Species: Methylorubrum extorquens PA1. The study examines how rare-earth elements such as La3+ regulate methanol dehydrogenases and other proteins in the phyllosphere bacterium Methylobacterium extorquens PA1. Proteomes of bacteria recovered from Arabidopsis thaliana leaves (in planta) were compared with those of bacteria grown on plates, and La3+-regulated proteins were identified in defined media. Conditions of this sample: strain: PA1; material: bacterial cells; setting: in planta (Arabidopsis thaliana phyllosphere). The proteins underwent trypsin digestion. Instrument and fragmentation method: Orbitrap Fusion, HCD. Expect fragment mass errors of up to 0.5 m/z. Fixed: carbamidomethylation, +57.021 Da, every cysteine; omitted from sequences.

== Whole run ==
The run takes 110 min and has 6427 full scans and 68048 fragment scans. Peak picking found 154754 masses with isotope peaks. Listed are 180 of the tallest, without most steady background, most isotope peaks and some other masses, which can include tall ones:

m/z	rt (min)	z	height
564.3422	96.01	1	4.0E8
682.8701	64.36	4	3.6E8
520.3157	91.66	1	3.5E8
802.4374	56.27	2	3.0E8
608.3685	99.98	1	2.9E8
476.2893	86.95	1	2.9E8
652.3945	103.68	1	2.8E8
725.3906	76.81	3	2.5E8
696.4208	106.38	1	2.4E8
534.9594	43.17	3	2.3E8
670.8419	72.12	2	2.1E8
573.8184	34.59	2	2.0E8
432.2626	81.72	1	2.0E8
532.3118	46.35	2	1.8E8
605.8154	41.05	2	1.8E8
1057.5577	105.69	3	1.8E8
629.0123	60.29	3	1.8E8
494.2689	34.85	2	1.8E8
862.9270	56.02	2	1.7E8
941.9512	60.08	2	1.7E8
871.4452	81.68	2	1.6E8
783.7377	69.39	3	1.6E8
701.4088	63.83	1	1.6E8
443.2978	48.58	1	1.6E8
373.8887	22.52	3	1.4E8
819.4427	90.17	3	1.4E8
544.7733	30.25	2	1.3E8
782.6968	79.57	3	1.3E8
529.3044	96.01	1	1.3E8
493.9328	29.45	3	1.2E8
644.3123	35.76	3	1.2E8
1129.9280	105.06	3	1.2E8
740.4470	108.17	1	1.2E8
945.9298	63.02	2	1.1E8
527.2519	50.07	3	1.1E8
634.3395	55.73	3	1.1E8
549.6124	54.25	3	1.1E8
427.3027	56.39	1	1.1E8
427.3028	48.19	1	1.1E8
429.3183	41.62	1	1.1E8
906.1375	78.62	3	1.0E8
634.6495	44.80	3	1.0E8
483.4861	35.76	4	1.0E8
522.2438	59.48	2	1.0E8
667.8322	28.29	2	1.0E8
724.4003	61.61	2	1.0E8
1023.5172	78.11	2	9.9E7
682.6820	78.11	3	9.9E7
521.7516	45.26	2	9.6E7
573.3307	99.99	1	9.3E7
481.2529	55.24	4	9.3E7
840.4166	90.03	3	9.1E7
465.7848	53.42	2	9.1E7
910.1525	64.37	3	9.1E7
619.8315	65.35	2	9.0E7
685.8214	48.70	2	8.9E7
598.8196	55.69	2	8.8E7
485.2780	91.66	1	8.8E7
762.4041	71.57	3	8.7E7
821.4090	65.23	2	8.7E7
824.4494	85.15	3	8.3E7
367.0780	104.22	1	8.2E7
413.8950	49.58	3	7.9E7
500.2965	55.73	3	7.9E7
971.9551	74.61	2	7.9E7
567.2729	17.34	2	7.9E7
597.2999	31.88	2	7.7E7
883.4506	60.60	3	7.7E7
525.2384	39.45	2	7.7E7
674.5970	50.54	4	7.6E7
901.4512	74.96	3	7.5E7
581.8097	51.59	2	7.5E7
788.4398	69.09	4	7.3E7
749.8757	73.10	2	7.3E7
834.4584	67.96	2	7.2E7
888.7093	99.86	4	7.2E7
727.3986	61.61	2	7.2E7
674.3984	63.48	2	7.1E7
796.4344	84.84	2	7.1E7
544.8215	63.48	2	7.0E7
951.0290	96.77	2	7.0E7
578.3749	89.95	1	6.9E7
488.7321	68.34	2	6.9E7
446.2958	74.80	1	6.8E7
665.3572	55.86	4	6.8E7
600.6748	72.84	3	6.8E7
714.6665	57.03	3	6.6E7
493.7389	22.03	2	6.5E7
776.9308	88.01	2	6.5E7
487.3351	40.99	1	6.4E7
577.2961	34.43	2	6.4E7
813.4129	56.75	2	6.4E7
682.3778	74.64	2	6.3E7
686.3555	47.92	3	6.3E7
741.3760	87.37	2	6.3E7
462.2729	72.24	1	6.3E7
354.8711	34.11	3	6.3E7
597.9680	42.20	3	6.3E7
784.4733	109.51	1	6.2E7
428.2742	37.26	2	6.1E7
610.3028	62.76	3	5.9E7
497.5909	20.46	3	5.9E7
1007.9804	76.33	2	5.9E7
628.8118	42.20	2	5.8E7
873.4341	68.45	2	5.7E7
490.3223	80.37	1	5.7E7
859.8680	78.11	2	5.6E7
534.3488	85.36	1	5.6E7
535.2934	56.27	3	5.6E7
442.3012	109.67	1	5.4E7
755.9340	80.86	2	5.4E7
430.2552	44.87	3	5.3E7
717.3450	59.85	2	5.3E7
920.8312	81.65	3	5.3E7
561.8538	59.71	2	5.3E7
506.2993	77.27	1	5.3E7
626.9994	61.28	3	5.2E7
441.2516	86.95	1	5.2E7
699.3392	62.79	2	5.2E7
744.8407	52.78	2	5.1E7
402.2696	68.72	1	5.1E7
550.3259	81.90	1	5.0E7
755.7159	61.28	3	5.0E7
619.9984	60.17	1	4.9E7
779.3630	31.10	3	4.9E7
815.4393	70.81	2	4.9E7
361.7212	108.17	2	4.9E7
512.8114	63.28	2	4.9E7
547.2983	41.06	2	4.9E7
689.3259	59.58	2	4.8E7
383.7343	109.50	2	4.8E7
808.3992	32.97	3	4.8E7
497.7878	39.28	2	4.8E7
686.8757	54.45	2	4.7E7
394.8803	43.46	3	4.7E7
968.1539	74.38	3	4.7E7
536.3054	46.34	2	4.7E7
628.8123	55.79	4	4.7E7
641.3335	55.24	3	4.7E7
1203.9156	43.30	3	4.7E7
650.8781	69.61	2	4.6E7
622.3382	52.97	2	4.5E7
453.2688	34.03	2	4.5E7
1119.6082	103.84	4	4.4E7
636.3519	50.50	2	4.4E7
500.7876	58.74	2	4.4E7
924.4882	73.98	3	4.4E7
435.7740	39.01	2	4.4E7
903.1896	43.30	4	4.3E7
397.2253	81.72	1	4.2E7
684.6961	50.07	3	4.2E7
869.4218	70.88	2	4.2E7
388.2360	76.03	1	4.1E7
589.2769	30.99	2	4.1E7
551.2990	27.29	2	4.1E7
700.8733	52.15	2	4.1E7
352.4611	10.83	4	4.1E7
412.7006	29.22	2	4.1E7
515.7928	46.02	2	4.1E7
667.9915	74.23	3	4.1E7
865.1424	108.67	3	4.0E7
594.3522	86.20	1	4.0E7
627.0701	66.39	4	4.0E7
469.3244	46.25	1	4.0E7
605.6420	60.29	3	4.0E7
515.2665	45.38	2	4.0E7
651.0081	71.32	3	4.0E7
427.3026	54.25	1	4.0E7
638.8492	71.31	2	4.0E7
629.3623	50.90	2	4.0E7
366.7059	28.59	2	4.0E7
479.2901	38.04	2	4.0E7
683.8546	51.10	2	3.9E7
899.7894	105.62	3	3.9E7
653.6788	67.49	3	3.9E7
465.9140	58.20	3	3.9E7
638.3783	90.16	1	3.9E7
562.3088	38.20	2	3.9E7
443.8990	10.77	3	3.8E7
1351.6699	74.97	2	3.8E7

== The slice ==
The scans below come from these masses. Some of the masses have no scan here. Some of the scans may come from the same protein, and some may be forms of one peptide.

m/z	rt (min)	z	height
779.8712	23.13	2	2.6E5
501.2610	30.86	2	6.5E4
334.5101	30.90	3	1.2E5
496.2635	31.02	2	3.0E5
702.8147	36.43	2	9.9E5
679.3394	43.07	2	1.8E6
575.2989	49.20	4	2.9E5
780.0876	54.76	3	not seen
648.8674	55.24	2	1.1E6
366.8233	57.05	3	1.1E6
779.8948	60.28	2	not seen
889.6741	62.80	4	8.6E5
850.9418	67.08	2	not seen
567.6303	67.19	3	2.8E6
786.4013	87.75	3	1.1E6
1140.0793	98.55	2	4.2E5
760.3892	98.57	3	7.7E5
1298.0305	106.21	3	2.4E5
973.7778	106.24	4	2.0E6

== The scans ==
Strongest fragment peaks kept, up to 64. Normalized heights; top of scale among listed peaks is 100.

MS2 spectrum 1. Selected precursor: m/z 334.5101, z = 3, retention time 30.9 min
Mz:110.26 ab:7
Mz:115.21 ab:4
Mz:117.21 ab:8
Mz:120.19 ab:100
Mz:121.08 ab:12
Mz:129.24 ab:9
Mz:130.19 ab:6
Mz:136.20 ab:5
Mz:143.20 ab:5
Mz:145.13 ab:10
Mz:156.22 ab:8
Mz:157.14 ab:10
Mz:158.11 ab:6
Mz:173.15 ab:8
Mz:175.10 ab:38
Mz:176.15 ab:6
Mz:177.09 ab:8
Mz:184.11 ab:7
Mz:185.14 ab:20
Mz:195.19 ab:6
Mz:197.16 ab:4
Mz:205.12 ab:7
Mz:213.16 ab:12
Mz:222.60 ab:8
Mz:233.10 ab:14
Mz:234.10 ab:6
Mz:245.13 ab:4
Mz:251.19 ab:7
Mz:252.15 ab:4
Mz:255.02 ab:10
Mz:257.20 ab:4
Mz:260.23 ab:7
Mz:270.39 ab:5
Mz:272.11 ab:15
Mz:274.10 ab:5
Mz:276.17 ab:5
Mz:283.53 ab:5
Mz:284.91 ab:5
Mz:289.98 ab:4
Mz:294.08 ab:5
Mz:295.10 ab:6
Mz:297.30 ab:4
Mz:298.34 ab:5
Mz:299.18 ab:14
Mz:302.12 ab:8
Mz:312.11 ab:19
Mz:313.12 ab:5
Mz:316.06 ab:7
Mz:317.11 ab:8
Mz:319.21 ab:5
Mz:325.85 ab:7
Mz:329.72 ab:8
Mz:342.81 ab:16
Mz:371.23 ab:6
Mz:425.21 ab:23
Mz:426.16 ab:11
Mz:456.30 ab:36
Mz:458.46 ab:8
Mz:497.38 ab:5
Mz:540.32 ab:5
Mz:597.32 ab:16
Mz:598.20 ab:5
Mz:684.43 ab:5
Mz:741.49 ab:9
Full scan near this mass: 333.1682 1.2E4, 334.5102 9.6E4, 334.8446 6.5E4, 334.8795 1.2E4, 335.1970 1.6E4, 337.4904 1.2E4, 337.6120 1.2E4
Interpretation: LFGSGDLHR
Estimated confidence: 99%
Source protein: AI-2E family transporter (KEC54_21530, A0AAX3WE18, Methylorubrum extorquens)
Matched peaks:
* 120.19 = imm F
* 157.14 = y(1)-H2O
* 175.10 = y(1)
* 213.16 = y(3)++
* 233.10 = a(2)
* 295.10 = y(2)-NH3
* 299.18 = y(5)++
* 312.11 = y(2)
* 342.81 = y(6)++
* 371.23 = y(7)++
* 425.21 = y(3)
* 540.32 = y(4)
* 597.32 = y(5)
* 598.20 = y(5) isotope
* 684.43 = y(6)
* 741.49 = y(7)

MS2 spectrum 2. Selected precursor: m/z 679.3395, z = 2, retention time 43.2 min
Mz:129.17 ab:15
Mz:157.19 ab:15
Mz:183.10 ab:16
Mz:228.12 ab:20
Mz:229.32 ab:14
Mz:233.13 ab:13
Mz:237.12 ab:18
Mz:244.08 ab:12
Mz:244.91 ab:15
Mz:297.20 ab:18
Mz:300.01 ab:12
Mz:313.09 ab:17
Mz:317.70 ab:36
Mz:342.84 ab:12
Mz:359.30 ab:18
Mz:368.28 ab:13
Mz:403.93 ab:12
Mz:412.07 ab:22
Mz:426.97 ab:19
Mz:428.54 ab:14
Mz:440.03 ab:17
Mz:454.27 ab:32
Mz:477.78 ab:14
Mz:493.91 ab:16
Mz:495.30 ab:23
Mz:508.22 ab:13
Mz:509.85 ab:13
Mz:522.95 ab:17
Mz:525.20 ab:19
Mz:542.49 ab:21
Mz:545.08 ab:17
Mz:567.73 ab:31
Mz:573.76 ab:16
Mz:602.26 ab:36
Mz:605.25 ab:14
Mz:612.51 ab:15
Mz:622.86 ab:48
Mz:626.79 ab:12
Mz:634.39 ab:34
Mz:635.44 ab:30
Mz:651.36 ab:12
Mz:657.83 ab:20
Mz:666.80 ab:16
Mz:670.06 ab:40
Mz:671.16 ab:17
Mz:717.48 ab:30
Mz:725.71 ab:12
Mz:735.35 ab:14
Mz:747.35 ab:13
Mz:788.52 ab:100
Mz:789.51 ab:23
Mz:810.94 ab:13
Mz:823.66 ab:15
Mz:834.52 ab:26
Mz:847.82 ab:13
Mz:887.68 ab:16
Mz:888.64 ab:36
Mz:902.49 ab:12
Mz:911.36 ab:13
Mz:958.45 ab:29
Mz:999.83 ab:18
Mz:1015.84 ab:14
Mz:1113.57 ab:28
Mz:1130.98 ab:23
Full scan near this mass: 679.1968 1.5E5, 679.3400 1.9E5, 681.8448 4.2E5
Interpretation: LNN(+0.98)GAVADAGDIAR
Estimated confidence: 95%
Source protein: 3-mercaptopyruvate sulfurtransferase (sseA, A0A2N9ARF7, Methylorubrum extorquens)
Matched peaks:
* 157.19 = y(1)-H2O
* 228.12 = b(2)
* 359.30 = y(3)
* 454.27 = b(5)-NH3
* 542.49 = a(6)
* 602.26 = y(6)
* 622.86 = y(13)++
* 670.06 = parent-H2O++
* 717.48 = y(7)
* 788.52 = y(8)
* 789.51 = y(8) isotope
* 887.68 = y(9)
* 958.45 = y(10)
* 1113.57 = y(12)-NH3

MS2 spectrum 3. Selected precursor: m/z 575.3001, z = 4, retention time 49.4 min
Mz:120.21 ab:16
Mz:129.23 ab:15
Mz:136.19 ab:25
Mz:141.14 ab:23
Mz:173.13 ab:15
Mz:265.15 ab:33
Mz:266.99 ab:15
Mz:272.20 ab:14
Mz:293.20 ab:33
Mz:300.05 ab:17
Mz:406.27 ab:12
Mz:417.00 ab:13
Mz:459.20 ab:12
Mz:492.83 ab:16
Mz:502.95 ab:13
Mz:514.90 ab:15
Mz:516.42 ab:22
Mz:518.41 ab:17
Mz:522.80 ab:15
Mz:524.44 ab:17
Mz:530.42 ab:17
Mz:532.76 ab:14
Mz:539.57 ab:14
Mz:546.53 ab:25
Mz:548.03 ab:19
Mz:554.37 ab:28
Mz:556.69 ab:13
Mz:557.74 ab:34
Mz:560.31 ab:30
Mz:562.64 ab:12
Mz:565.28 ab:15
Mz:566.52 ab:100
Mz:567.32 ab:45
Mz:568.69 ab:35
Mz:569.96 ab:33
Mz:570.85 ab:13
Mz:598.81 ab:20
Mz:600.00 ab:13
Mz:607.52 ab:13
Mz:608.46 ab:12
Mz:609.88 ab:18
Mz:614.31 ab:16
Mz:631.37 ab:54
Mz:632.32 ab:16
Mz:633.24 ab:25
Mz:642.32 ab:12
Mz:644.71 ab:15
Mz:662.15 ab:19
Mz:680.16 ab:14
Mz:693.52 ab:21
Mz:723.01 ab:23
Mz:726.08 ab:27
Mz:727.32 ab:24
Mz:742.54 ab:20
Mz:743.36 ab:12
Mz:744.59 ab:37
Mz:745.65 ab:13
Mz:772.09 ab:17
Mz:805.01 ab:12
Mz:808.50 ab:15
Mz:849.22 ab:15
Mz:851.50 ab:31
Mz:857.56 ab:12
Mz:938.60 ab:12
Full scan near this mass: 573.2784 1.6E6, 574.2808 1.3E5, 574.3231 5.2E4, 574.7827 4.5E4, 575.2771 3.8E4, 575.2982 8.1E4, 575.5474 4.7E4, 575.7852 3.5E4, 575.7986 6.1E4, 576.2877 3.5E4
Interpretation: no peptide assigned

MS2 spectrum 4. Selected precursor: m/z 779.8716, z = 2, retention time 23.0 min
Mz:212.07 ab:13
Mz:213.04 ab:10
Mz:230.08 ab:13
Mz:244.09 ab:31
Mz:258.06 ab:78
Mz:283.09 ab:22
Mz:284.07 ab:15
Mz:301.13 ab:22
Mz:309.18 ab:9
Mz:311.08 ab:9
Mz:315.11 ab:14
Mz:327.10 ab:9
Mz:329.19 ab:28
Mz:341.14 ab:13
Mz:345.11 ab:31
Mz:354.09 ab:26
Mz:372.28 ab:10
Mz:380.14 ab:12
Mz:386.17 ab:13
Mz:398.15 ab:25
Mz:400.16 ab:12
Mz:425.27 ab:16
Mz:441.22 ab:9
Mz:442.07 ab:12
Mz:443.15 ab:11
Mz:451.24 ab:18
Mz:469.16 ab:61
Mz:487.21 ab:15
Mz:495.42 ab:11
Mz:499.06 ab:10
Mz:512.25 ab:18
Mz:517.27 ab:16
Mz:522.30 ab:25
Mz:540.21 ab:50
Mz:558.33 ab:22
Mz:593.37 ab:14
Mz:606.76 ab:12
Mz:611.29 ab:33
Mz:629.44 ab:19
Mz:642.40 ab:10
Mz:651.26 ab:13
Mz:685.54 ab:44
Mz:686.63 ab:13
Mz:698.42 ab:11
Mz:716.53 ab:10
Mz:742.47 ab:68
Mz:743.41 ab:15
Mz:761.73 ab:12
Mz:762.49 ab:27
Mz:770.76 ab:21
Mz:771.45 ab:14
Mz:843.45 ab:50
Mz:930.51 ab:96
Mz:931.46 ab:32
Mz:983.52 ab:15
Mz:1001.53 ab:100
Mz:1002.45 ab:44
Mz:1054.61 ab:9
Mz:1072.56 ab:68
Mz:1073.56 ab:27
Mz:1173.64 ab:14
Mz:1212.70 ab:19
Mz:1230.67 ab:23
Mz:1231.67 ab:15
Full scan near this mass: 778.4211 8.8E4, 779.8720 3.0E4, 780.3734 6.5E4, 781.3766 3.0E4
Interpretation: ADAAGTAASTGPAGDTPK
Estimated confidence: 99%
Source protein: AI-2E family transporter (KEC54_21530, A0AAX3WE18, Methylorubrum extorquens)
Matched peaks:
* 230.08 = a(3)
* 244.09 = y(2)
* 258.06 = b(3)
* 301.13 = a(4)
* 311.08 = b(4)-H2O
* 329.19 = b(4)
* 345.11 = y(3)
* 386.17 = b(5)
* 469.16 = b(6)-H2O
* 487.21 = b(6)
* 517.27 = y(5)
* 540.21 = b(7)-H2O
* 558.33 = b(7)
* 611.29 = b(8)-H2O
* 629.44 = b(8)
* 685.54 = y(7)
* 686.63 = y(7) isotope
* 698.42 = b(9)-H2O
* 742.47 = y(8)
* 743.41 = y(8) isotope
* 770.76 = parent-H2O++
* 843.45 = y(9)
* 930.51 = y(10)
* 931.46 = y(10) isotope
* 983.52 = y(11)-H2O
* 1001.53 = y(11)
* 1002.45 = y(11) isotope
* 1072.56 = y(12)
* 1073.56 = y(12) isotope
* 1173.64 = y(13)
* 1230.67 = y(14)
* 1231.67 = y(14) isotope

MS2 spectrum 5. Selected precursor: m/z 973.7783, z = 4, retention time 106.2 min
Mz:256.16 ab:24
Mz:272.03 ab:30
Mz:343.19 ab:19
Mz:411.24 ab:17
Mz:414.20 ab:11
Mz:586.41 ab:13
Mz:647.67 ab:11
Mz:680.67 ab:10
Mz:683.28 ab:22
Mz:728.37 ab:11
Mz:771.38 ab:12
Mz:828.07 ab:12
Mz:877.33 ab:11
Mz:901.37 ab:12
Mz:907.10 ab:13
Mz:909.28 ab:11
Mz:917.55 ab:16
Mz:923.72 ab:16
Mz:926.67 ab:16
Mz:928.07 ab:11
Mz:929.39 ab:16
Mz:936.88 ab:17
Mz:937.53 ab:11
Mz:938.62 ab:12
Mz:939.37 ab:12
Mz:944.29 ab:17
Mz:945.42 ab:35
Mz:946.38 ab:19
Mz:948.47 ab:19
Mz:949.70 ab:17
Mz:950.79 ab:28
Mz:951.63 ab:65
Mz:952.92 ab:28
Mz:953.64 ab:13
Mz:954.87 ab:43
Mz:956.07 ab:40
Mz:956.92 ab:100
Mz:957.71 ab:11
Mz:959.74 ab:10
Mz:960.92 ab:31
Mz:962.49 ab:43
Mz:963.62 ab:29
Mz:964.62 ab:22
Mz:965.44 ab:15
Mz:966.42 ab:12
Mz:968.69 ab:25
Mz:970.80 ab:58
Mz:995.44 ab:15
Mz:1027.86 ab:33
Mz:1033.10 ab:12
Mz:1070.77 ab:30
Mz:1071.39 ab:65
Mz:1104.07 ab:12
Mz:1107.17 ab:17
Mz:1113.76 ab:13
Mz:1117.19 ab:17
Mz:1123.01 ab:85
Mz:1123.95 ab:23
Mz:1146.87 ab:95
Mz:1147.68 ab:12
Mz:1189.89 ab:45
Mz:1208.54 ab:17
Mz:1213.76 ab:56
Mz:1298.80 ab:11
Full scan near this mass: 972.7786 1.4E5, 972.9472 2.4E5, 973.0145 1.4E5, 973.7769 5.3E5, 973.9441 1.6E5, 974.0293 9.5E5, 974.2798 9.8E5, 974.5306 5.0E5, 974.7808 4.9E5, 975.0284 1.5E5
Interpretation: AAIAEAGVDLDRPVVTTCGSGVTAAIVALALETLGKEPR
Estimated confidence: 90%
Source protein: 3-mercaptopyruvate sulfurtransferase (sseA, A0A2N9ARF7, Methylorubrum extorquens)
Matched peaks:
* 256.16 = b(3)
* 272.03 = y(2)
* 586.41 = y(5)
* 683.28 = b(8)
* 926.67 = y(18)++
* 929.39 = y(8)
* 954.87 = y(19)++
* 1070.77 = b(22)++ or y(31)+++
* 1107.17 = y(22)++
* 1113.76 = y(10)
* 1123.01 = y(33)+++
* 1208.54 = y(24)++ or y(11)-H2O

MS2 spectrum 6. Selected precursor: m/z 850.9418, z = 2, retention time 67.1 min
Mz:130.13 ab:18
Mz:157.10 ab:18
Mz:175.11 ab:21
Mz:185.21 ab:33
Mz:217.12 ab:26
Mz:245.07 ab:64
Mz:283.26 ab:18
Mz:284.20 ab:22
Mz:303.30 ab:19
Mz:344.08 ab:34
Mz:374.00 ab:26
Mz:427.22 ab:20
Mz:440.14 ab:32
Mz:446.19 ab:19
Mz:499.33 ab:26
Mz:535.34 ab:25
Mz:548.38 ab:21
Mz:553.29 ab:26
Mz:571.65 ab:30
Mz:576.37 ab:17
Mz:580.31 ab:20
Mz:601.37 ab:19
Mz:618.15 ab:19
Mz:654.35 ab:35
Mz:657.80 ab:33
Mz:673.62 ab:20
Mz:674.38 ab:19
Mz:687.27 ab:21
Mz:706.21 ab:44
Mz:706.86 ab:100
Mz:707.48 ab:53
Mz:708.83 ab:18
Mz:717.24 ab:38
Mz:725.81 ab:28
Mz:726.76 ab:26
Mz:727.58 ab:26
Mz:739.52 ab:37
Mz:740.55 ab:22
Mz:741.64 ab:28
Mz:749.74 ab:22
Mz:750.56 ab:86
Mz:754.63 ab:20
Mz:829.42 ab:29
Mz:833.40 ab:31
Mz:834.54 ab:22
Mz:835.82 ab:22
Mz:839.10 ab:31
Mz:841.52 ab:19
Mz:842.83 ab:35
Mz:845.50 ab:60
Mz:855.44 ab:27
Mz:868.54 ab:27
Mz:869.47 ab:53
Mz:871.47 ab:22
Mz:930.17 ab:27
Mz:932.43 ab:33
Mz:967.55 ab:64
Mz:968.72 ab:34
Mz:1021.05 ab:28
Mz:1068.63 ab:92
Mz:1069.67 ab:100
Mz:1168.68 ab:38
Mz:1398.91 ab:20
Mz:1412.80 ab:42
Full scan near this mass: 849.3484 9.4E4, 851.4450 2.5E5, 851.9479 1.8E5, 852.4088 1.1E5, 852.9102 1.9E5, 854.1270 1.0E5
Interpretation: TTSPFVTVEWLHQR
Estimated confidence: 99%
Source protein: 3-mercaptopyruvate sulfurtransferase (sseA, A0A2N9ARF7, Methylorubrum extorquens)
Matched peaks:
* 157.10 = y(1)-H2O
* 175.11 = y(1) or a(2)
* 185.21 = b(2)-H2O
* 303.30 = y(2)
* 440.14 = y(3)
* 553.29 = y(4)
* 657.80 = y(10)++
* 706.86 = y(11)++
* 739.52 = y(5)
* 740.55 = y(5) isotope
* 833.40 = b(8)
* 842.83 = parent-NH3++
* 868.54 = y(6)
* 967.55 = y(7)
* 968.72 = y(7) isotope
* 1068.63 = y(8)
* 1398.91 = b(12)

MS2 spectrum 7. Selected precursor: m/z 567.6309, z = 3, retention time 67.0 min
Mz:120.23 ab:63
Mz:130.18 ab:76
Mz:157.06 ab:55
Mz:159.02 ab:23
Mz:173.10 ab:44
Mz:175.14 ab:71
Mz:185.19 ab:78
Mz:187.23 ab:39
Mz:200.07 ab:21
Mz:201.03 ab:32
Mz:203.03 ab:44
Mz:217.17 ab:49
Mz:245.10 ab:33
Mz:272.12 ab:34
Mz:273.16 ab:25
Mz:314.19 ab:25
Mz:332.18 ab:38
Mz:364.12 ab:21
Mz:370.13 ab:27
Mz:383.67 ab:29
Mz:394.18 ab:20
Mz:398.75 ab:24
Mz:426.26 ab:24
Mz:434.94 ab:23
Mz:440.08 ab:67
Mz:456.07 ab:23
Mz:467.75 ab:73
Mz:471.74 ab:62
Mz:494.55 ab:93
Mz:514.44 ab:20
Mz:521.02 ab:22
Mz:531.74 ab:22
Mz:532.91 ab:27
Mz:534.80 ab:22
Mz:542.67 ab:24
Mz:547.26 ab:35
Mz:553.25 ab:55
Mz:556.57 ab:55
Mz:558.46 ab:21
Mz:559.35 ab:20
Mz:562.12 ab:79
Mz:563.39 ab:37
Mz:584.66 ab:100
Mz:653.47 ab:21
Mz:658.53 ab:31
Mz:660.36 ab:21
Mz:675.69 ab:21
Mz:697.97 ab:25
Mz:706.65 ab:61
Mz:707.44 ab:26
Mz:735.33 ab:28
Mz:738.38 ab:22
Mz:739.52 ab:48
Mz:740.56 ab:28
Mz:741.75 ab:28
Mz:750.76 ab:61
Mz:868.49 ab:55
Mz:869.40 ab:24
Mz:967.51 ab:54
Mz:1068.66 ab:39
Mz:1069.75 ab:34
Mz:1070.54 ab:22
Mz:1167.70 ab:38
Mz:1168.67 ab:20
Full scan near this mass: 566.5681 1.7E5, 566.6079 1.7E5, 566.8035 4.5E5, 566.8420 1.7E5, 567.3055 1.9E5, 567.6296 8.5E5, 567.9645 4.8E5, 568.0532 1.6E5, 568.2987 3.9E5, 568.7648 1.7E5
The same neutral mass as scan 6, in a different charge state and at about the same time. The peaks in common include that scan's y(3), y(4), y(5), y(6), y(7), y(8) and y(11)++.
Interpretation: TTSPFVTVEWLHQR
Estimated confidence: 99%
Source protein: 3-mercaptopyruvate sulfurtransferase (sseA, A0A2N9ARF7, Methylorubrum extorquens)
Matched peaks:
* 120.23 = imm F
* 157.06 = y(1)-H2O
* 159.02 = imm W
* 175.14 = y(1)
* 203.03 = b(2)
* 272.12 = b(3)-H2O
* 370.13 = y(5)++ or b(4)-NH3
* 434.94 = y(6)++
* 440.08 = y(3)
* 534.80 = y(8)++
* 553.25 = y(4)
* 584.66 = y(9)++
* 706.65 = y(11)++
* 739.52 = y(5)
* 740.56 = y(5) isotope
* 868.49 = y(6)
* 869.40 = y(6) isotope
* 967.51 = y(7)
* 1068.66 = y(8)
* 1167.70 = y(9)
* 1168.67 = y(9) isotope

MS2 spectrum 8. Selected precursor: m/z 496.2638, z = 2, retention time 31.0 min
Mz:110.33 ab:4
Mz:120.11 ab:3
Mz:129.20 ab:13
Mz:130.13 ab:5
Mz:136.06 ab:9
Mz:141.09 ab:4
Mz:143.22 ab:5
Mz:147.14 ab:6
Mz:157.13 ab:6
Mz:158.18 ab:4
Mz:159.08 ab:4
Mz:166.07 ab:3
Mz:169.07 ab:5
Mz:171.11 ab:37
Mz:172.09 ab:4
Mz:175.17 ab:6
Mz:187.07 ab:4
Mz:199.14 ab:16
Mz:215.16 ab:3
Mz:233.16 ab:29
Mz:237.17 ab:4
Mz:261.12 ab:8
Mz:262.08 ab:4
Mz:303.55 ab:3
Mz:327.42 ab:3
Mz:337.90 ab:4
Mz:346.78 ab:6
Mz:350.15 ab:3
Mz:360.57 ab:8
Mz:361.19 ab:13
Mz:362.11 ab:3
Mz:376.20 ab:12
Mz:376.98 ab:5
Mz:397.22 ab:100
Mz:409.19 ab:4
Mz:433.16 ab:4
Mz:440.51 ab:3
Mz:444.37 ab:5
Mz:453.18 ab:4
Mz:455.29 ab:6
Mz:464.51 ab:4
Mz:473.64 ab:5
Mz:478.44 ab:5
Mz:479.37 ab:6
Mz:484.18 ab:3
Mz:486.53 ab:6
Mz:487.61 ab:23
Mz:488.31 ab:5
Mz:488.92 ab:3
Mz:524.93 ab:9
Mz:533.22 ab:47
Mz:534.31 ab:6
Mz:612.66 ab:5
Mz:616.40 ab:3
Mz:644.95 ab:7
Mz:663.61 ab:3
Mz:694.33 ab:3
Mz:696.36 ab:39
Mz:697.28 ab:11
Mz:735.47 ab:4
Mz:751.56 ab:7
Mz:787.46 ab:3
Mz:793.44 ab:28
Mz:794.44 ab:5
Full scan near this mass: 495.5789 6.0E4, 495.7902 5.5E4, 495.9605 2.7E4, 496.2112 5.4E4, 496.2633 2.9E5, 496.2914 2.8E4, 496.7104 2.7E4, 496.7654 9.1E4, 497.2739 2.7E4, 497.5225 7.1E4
Interpretation: VVPYGDVSR
Estimated confidence: 90%
Source protein: AI-2E family transporter (KEC54_21530, A0AAX3WE18, Methylorubrum extorquens)
Matched peaks:
* 136.06 = imm Y
* 157.13 = y(1)-H2O
* 171.11 = a(2)
* 175.17 = y(1)
* 199.14 = b(2)
* 361.19 = y(3)
* 362.11 = y(3) isotope
* 397.22 = y(7)++
* 533.22 = y(5)
* 534.31 = y(5) isotope
* 696.36 = y(6)
* 697.28 = y(6) isotope
* 793.44 = y(7)
* 794.44 = y(7) isotope

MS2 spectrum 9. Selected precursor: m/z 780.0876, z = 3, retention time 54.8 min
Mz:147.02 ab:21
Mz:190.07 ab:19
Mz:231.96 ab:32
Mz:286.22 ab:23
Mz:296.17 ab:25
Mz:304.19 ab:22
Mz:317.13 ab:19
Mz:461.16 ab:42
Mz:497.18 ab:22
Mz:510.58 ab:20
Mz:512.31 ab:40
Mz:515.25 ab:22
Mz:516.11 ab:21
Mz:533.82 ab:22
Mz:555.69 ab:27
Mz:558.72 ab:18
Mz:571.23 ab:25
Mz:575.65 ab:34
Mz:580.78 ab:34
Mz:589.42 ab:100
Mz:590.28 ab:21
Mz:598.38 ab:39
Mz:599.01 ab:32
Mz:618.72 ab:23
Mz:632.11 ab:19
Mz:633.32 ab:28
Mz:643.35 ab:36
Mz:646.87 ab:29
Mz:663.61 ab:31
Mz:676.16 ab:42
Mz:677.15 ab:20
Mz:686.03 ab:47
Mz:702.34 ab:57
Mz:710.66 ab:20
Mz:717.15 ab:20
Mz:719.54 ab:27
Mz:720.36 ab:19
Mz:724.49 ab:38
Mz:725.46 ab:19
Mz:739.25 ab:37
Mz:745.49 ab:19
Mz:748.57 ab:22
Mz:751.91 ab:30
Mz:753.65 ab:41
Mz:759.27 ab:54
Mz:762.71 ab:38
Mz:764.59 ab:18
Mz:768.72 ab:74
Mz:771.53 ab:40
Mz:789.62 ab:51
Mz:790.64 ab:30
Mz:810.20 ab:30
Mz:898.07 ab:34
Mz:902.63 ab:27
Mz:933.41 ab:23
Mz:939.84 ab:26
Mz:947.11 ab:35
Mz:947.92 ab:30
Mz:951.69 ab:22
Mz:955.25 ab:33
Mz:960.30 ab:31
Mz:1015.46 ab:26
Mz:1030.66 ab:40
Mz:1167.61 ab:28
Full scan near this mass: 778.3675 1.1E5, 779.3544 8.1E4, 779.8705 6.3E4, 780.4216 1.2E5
Interpretation: IGARPISDEQQLQLSIQTQGR
Estimated confidence: 99%
Source protein: Efflux pump membrane transporter (KEC54_06495, A0AAX3WI22, Methylorubrum extorquens)
Matched peaks:
* 231.96 = y(2)
* 461.16 = y(4)
* 571.23 = y(5)-H2O
* 589.42 = y(5)
* 590.28 = y(5) isotope
* 598.38 = b(11)++
* 702.34 = y(6)
* 789.62 = y(7)
* 790.64 = y(7) isotope
* 902.63 = y(8)
* 939.84 = b(17)++
* 1030.66 = y(9)

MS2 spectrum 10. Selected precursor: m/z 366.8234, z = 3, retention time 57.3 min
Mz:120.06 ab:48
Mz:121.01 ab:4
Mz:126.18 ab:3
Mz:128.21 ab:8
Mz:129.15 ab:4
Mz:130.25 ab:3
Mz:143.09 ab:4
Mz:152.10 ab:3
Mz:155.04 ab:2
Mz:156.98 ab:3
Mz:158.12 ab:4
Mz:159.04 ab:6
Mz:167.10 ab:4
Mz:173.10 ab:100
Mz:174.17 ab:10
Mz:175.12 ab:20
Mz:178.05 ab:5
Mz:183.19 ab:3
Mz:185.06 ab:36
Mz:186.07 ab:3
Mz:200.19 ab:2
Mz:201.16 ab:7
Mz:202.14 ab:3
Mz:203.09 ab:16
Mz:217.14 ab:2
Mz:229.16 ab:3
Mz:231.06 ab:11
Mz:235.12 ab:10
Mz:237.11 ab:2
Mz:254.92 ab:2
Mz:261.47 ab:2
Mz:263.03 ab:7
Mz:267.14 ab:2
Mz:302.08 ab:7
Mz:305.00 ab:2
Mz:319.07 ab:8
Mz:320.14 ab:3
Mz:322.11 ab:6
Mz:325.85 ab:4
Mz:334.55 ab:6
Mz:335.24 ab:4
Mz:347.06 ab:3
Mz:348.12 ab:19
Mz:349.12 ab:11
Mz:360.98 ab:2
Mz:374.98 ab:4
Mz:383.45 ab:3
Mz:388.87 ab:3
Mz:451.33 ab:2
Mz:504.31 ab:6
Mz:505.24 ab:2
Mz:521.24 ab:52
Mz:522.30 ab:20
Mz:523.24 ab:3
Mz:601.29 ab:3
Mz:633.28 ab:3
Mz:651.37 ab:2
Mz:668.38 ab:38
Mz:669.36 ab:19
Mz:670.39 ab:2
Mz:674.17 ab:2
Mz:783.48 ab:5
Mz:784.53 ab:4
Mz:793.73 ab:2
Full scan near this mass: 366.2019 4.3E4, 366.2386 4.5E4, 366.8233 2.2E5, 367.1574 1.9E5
Interpretation: unassigned

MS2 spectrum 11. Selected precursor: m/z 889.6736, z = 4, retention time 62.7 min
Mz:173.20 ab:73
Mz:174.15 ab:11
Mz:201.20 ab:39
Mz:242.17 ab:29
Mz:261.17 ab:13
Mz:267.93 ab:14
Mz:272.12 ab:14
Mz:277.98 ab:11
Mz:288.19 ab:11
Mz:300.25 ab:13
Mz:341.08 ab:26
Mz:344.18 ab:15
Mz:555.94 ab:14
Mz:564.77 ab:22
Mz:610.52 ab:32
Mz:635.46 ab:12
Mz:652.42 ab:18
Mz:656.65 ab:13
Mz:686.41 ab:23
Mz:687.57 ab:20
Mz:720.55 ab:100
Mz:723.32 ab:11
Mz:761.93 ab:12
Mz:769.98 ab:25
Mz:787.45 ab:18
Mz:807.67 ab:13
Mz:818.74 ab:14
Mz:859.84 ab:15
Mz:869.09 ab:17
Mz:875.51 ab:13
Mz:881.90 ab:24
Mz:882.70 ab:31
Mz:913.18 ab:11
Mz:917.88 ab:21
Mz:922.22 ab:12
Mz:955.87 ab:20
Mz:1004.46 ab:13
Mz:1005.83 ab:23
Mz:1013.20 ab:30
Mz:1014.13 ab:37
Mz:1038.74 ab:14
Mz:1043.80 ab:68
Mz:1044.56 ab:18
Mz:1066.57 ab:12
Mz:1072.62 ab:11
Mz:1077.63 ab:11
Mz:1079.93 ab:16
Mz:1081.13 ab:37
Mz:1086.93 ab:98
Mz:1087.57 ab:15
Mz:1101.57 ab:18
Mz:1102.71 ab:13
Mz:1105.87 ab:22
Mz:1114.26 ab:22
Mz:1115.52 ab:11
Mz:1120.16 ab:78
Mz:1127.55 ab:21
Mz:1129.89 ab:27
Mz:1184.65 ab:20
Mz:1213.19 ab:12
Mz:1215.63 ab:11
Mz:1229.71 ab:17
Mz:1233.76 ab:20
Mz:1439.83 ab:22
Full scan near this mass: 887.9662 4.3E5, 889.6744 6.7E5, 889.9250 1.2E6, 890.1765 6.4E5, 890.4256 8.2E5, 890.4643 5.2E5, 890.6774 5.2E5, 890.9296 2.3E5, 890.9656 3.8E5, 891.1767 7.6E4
Interpretation: SLVEDFEDRPDVEPSGEDKAVNPNETPTLAER
Estimated confidence: 90%
Source protein: AI-2E family transporter (KEC54_21530, A0AAX3WE18, Methylorubrum extorquens)
Matched peaks:
* 173.20 = a(2)
* 201.20 = b(2)
* 272.12 = a(3)
* 300.25 = b(3)
* 652.42 = b(11)++
* 686.41 = y(6)
* 787.45 = y(7)
* 1013.20 = y(19)++
* 1077.63 = y(20)++
* 1127.55 = y(10)
* 1184.65 = y(22)++

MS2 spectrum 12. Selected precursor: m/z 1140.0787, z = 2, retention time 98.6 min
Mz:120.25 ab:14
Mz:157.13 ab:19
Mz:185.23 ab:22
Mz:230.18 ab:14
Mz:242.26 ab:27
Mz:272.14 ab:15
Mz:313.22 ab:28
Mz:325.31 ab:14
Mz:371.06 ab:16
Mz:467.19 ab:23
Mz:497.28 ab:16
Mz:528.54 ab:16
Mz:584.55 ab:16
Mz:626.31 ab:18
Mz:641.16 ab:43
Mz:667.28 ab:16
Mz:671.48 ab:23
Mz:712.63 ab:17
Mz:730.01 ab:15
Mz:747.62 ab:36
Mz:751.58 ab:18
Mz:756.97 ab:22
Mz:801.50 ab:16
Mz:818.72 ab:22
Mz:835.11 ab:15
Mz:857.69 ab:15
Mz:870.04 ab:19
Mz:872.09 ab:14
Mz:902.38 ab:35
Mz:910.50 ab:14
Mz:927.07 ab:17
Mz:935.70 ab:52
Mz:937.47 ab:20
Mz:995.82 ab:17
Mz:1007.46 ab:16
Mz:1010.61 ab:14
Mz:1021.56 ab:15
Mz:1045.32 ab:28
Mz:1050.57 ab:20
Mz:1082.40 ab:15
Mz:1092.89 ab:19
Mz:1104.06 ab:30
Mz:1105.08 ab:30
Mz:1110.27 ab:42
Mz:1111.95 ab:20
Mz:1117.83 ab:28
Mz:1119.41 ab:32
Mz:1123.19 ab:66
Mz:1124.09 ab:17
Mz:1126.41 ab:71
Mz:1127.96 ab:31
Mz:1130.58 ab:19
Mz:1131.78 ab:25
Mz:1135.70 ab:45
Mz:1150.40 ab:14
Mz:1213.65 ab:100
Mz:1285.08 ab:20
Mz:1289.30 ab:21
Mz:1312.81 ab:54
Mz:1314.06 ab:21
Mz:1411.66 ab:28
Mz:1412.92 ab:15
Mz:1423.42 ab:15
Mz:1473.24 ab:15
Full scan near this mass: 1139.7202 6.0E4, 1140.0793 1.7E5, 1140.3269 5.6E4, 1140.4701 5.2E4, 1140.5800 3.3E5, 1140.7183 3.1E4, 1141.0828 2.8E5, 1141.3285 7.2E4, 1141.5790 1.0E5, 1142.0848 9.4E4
Interpretation: ALGVGDGAQVVVYDGMGLFSAPR
Estimated confidence: 99%
Source protein: 3-mercaptopyruvate sulfurtransferase (sseA, A0A2N9ARF7, Methylorubrum extorquens)
Matched peaks:
* 120.25 = imm F
* 157.13 = a(2) or y(1)-H2O
* 185.23 = b(2)
* 242.26 = b(3)
* 272.14 = y(2)
* 313.22 = a(4)
* 325.31 = y(3)-H2O
* 641.16 = b(8)
* 747.62 = y(7)
* 751.58 = b(9)-H2O
* 935.70 = y(9)
* 1050.57 = y(10)
* 1213.65 = y(11)
* 1312.81 = y(12)
* 1411.66 = y(13)

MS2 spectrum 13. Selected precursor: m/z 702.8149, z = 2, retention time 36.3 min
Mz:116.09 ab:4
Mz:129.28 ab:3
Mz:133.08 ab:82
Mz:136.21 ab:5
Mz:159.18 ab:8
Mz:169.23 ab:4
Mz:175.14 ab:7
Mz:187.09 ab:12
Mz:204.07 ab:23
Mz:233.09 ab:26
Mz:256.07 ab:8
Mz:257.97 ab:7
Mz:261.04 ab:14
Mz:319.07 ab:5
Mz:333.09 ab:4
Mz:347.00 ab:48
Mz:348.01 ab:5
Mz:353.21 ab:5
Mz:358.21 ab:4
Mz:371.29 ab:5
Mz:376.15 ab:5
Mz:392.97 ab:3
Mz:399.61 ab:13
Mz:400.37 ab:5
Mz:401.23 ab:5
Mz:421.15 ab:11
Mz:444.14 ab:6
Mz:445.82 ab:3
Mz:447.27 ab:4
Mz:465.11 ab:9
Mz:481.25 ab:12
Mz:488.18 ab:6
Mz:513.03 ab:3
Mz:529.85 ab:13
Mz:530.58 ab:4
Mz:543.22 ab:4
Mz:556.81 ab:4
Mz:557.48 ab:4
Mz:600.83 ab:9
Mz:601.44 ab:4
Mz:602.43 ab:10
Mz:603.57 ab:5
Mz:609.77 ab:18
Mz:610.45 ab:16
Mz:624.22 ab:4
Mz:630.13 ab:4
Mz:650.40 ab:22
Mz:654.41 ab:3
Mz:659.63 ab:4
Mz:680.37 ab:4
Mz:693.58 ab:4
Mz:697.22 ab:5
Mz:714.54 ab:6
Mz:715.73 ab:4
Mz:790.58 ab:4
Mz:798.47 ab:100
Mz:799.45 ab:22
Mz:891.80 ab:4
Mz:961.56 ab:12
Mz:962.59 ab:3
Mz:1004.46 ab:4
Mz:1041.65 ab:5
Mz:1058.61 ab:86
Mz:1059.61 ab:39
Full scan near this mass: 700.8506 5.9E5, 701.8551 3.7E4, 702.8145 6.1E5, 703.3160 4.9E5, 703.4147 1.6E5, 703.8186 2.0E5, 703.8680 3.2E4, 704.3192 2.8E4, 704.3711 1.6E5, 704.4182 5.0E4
Interpretation: DACPYPVNSPER
Estimated confidence: 99%
Source protein: Ribosome modulation factor (KEC54_04480, A0AAX3WKC5, Methylorubrum extorquens)
Matched peaks:
* 136.21 = imm Y
* 159.18 = a(2)
* 169.23 = b(2)-H2O
* 175.14 = y(1)
* 187.09 = b(2)
* 319.07 = a(3)
* 347.00 = b(3)
* 399.61 = y(7)++
* 401.23 = y(3)
* 444.14 = b(4)
* 481.25 = y(8)++
* 488.18 = y(4)
* 529.85 = y(9)++
* 600.83 = y(10)-H2O++
* 602.43 = y(5)
* 603.57 = y(5) isotope
* 609.77 = y(10)++
* 798.47 = y(7)
* 799.45 = y(7) isotope
* 961.56 = y(8)
* 962.59 = y(8) isotope
* 1004.46 = b(9)
* 1041.65 = y(9)-NH3
* 1058.61 = y(9)
* 1059.61 = y(9) isotope

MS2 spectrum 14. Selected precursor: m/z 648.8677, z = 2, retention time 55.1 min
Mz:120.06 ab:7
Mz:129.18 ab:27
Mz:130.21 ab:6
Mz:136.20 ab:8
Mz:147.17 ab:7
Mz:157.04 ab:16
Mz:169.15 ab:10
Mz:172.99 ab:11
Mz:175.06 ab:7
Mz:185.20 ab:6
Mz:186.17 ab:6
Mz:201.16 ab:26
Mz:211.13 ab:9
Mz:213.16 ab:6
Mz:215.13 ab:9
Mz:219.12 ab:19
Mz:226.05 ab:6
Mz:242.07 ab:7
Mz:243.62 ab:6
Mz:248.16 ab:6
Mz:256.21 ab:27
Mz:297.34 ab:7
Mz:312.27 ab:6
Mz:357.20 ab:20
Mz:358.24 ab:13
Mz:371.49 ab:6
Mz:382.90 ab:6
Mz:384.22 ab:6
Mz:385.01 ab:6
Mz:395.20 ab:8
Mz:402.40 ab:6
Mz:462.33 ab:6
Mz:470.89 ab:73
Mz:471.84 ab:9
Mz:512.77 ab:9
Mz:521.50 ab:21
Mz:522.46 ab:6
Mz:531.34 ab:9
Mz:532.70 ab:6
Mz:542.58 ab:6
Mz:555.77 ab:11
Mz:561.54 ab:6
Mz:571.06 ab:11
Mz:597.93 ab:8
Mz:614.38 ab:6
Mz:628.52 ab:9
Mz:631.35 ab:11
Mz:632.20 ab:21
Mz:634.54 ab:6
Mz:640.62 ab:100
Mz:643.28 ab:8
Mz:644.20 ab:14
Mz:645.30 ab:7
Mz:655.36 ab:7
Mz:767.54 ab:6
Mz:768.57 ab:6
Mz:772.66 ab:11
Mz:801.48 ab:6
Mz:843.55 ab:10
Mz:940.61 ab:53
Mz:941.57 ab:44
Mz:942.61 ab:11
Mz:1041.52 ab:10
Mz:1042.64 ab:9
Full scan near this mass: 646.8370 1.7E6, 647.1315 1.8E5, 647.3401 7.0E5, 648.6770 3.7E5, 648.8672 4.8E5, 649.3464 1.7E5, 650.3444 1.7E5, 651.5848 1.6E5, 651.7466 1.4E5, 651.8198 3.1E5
Interpretation: GVVTPAQLENIR
Estimated confidence: 99%
Source protein: AI-2E family transporter (KEC54_21530, A0AAX3WE18, Methylorubrum extorquens)
Matched peaks:
* 129.18 = a(2)
* 157.04 = b(2)
* 175.06 = y(1)
* 256.21 = b(3)
* 357.20 = b(4)
* 384.22 = y(3)-H2O
* 402.40 = y(3)
* 470.89 = y(8)++
* 521.50 = y(9)++
* 531.34 = y(4)
* 571.06 = y(10)++
* 644.20 = y(5)
* 645.30 = y(5) isotope
* 772.66 = y(6)
* 843.55 = y(7)
* 940.61 = y(8)
* 1041.52 = y(9)
* 1042.64 = y(9) isotope

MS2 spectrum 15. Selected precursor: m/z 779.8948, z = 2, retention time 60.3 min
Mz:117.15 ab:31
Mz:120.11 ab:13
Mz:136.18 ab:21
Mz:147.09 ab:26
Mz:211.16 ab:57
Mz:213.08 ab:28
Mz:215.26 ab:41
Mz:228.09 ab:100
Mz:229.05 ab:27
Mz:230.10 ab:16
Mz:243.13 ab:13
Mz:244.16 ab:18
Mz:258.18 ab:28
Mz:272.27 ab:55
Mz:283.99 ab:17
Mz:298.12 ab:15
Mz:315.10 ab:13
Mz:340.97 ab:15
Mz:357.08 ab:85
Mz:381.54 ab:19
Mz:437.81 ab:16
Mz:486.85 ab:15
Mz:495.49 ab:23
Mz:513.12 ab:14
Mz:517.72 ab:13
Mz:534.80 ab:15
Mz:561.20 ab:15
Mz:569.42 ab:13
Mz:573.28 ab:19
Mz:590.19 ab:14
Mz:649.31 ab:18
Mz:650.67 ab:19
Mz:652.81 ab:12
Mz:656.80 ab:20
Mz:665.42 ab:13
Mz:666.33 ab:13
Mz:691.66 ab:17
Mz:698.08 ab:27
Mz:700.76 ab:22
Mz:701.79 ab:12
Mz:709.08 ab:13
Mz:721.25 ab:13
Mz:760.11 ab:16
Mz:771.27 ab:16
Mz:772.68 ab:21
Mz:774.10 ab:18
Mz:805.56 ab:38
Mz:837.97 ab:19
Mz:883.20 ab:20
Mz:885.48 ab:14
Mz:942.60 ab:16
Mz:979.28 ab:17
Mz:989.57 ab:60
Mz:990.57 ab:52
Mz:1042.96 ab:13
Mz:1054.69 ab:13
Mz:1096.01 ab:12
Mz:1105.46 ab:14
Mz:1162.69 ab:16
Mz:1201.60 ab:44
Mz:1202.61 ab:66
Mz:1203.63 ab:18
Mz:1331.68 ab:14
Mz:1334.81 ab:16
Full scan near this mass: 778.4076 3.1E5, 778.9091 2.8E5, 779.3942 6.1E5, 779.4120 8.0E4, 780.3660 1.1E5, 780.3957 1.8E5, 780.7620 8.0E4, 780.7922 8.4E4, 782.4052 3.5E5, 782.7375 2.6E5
Interpretation: VQEPDPSPFTLAEK as its M+1 isotope
Estimated confidence: 99%
Source protein: AI-2E family transporter (KEC54_21530, A0AAX3WE18, Methylorubrum extorquens)
Matched peaks:
* 120.11 = imm F
* 147.09 = y(1)
* 211.16 = b(2)-NH3
* 228.09 = b(2)
* 258.18 = y(2)-H2O
* 357.08 = b(3)
* 495.49 = y(9)++
* 561.20 = y(5)
* 649.31 = b(6)-NH3
* 666.33 = b(6)
* 805.56 = y(7)
* 989.57 = y(9)
* 1201.60 = y(11)

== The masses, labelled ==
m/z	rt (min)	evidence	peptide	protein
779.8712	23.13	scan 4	ADAAGTAASTGPAGDTPK	AI-2E family transporter (A0AAX3WE18)
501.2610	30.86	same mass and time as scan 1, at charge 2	LFGSGDLHR	AI-2E family transporter (A0AAX3WE18)
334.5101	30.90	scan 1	LFGSGDLHR	AI-2E family transporter (A0AAX3WE18)
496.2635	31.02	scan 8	VVPYGDVSR	AI-2E family transporter (A0AAX3WE18)
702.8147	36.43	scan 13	DACPYPVNSPER	Ribosome modulation factor (A0AAX3WKC5)
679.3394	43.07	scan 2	LNN(+0.98)GAVADAGDIAR	sseA
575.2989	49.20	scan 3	not assigned	-
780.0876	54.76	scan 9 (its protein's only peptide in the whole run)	IGARPISDEQQLQLSIQTQGR	Efflux pump membrane transporter (A0AAX3WI22) (rests on one peptide)
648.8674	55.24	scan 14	GVVTPAQLENIR	AI-2E family transporter (A0AAX3WE18)
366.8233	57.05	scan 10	not assigned	-
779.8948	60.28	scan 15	VQEPDPSPFTLAEK as its M+1 isotope	AI-2E family transporter (A0AAX3WE18)
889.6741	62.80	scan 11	SLVEDFEDRPDVEPSGEDKAVNPNETPTLAER	AI-2E family transporter (A0AAX3WE18)
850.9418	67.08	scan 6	TTSPFVTVEWLHQR	sseA
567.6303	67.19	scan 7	TTSPFVTVEWLHQR	sseA
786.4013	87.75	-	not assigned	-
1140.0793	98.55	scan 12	ALGVGDGAQVVVYDGMGLFSAPR	sseA
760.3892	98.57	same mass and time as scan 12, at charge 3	ALGVGDGAQVVVYDGMGLFSAPR	sseA
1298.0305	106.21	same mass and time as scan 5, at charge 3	AAIAEAGVDLDRPVVTTCGSGVTAAIVALALETLGKEPR	sseA
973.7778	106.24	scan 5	AAIAEAGVDLDRPVVTTCGSGVTAAIVALALETLGKEPR	sseA

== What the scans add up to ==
- Scans 1, 4, 8, 11, 14 and 15: 6 peptides of AI-2E family transporter (KEC54_21530, A0AAX3WE18, Methylorubrum extorquens). These scans cover residues 145-162, 168-181, 217-225, 442-453, 458-489 and 547-555 of its 651 residues.
- Scans 2, 5, 6, 7 and 12: 4 peptides of 3-mercaptopyruvate sulfurtransferase (sseA, A0A2N9ARF7, Methylorubrum extorquens). These scans cover residues 2-15, 80-102, 149-162 and 221-259 of its 282 residues.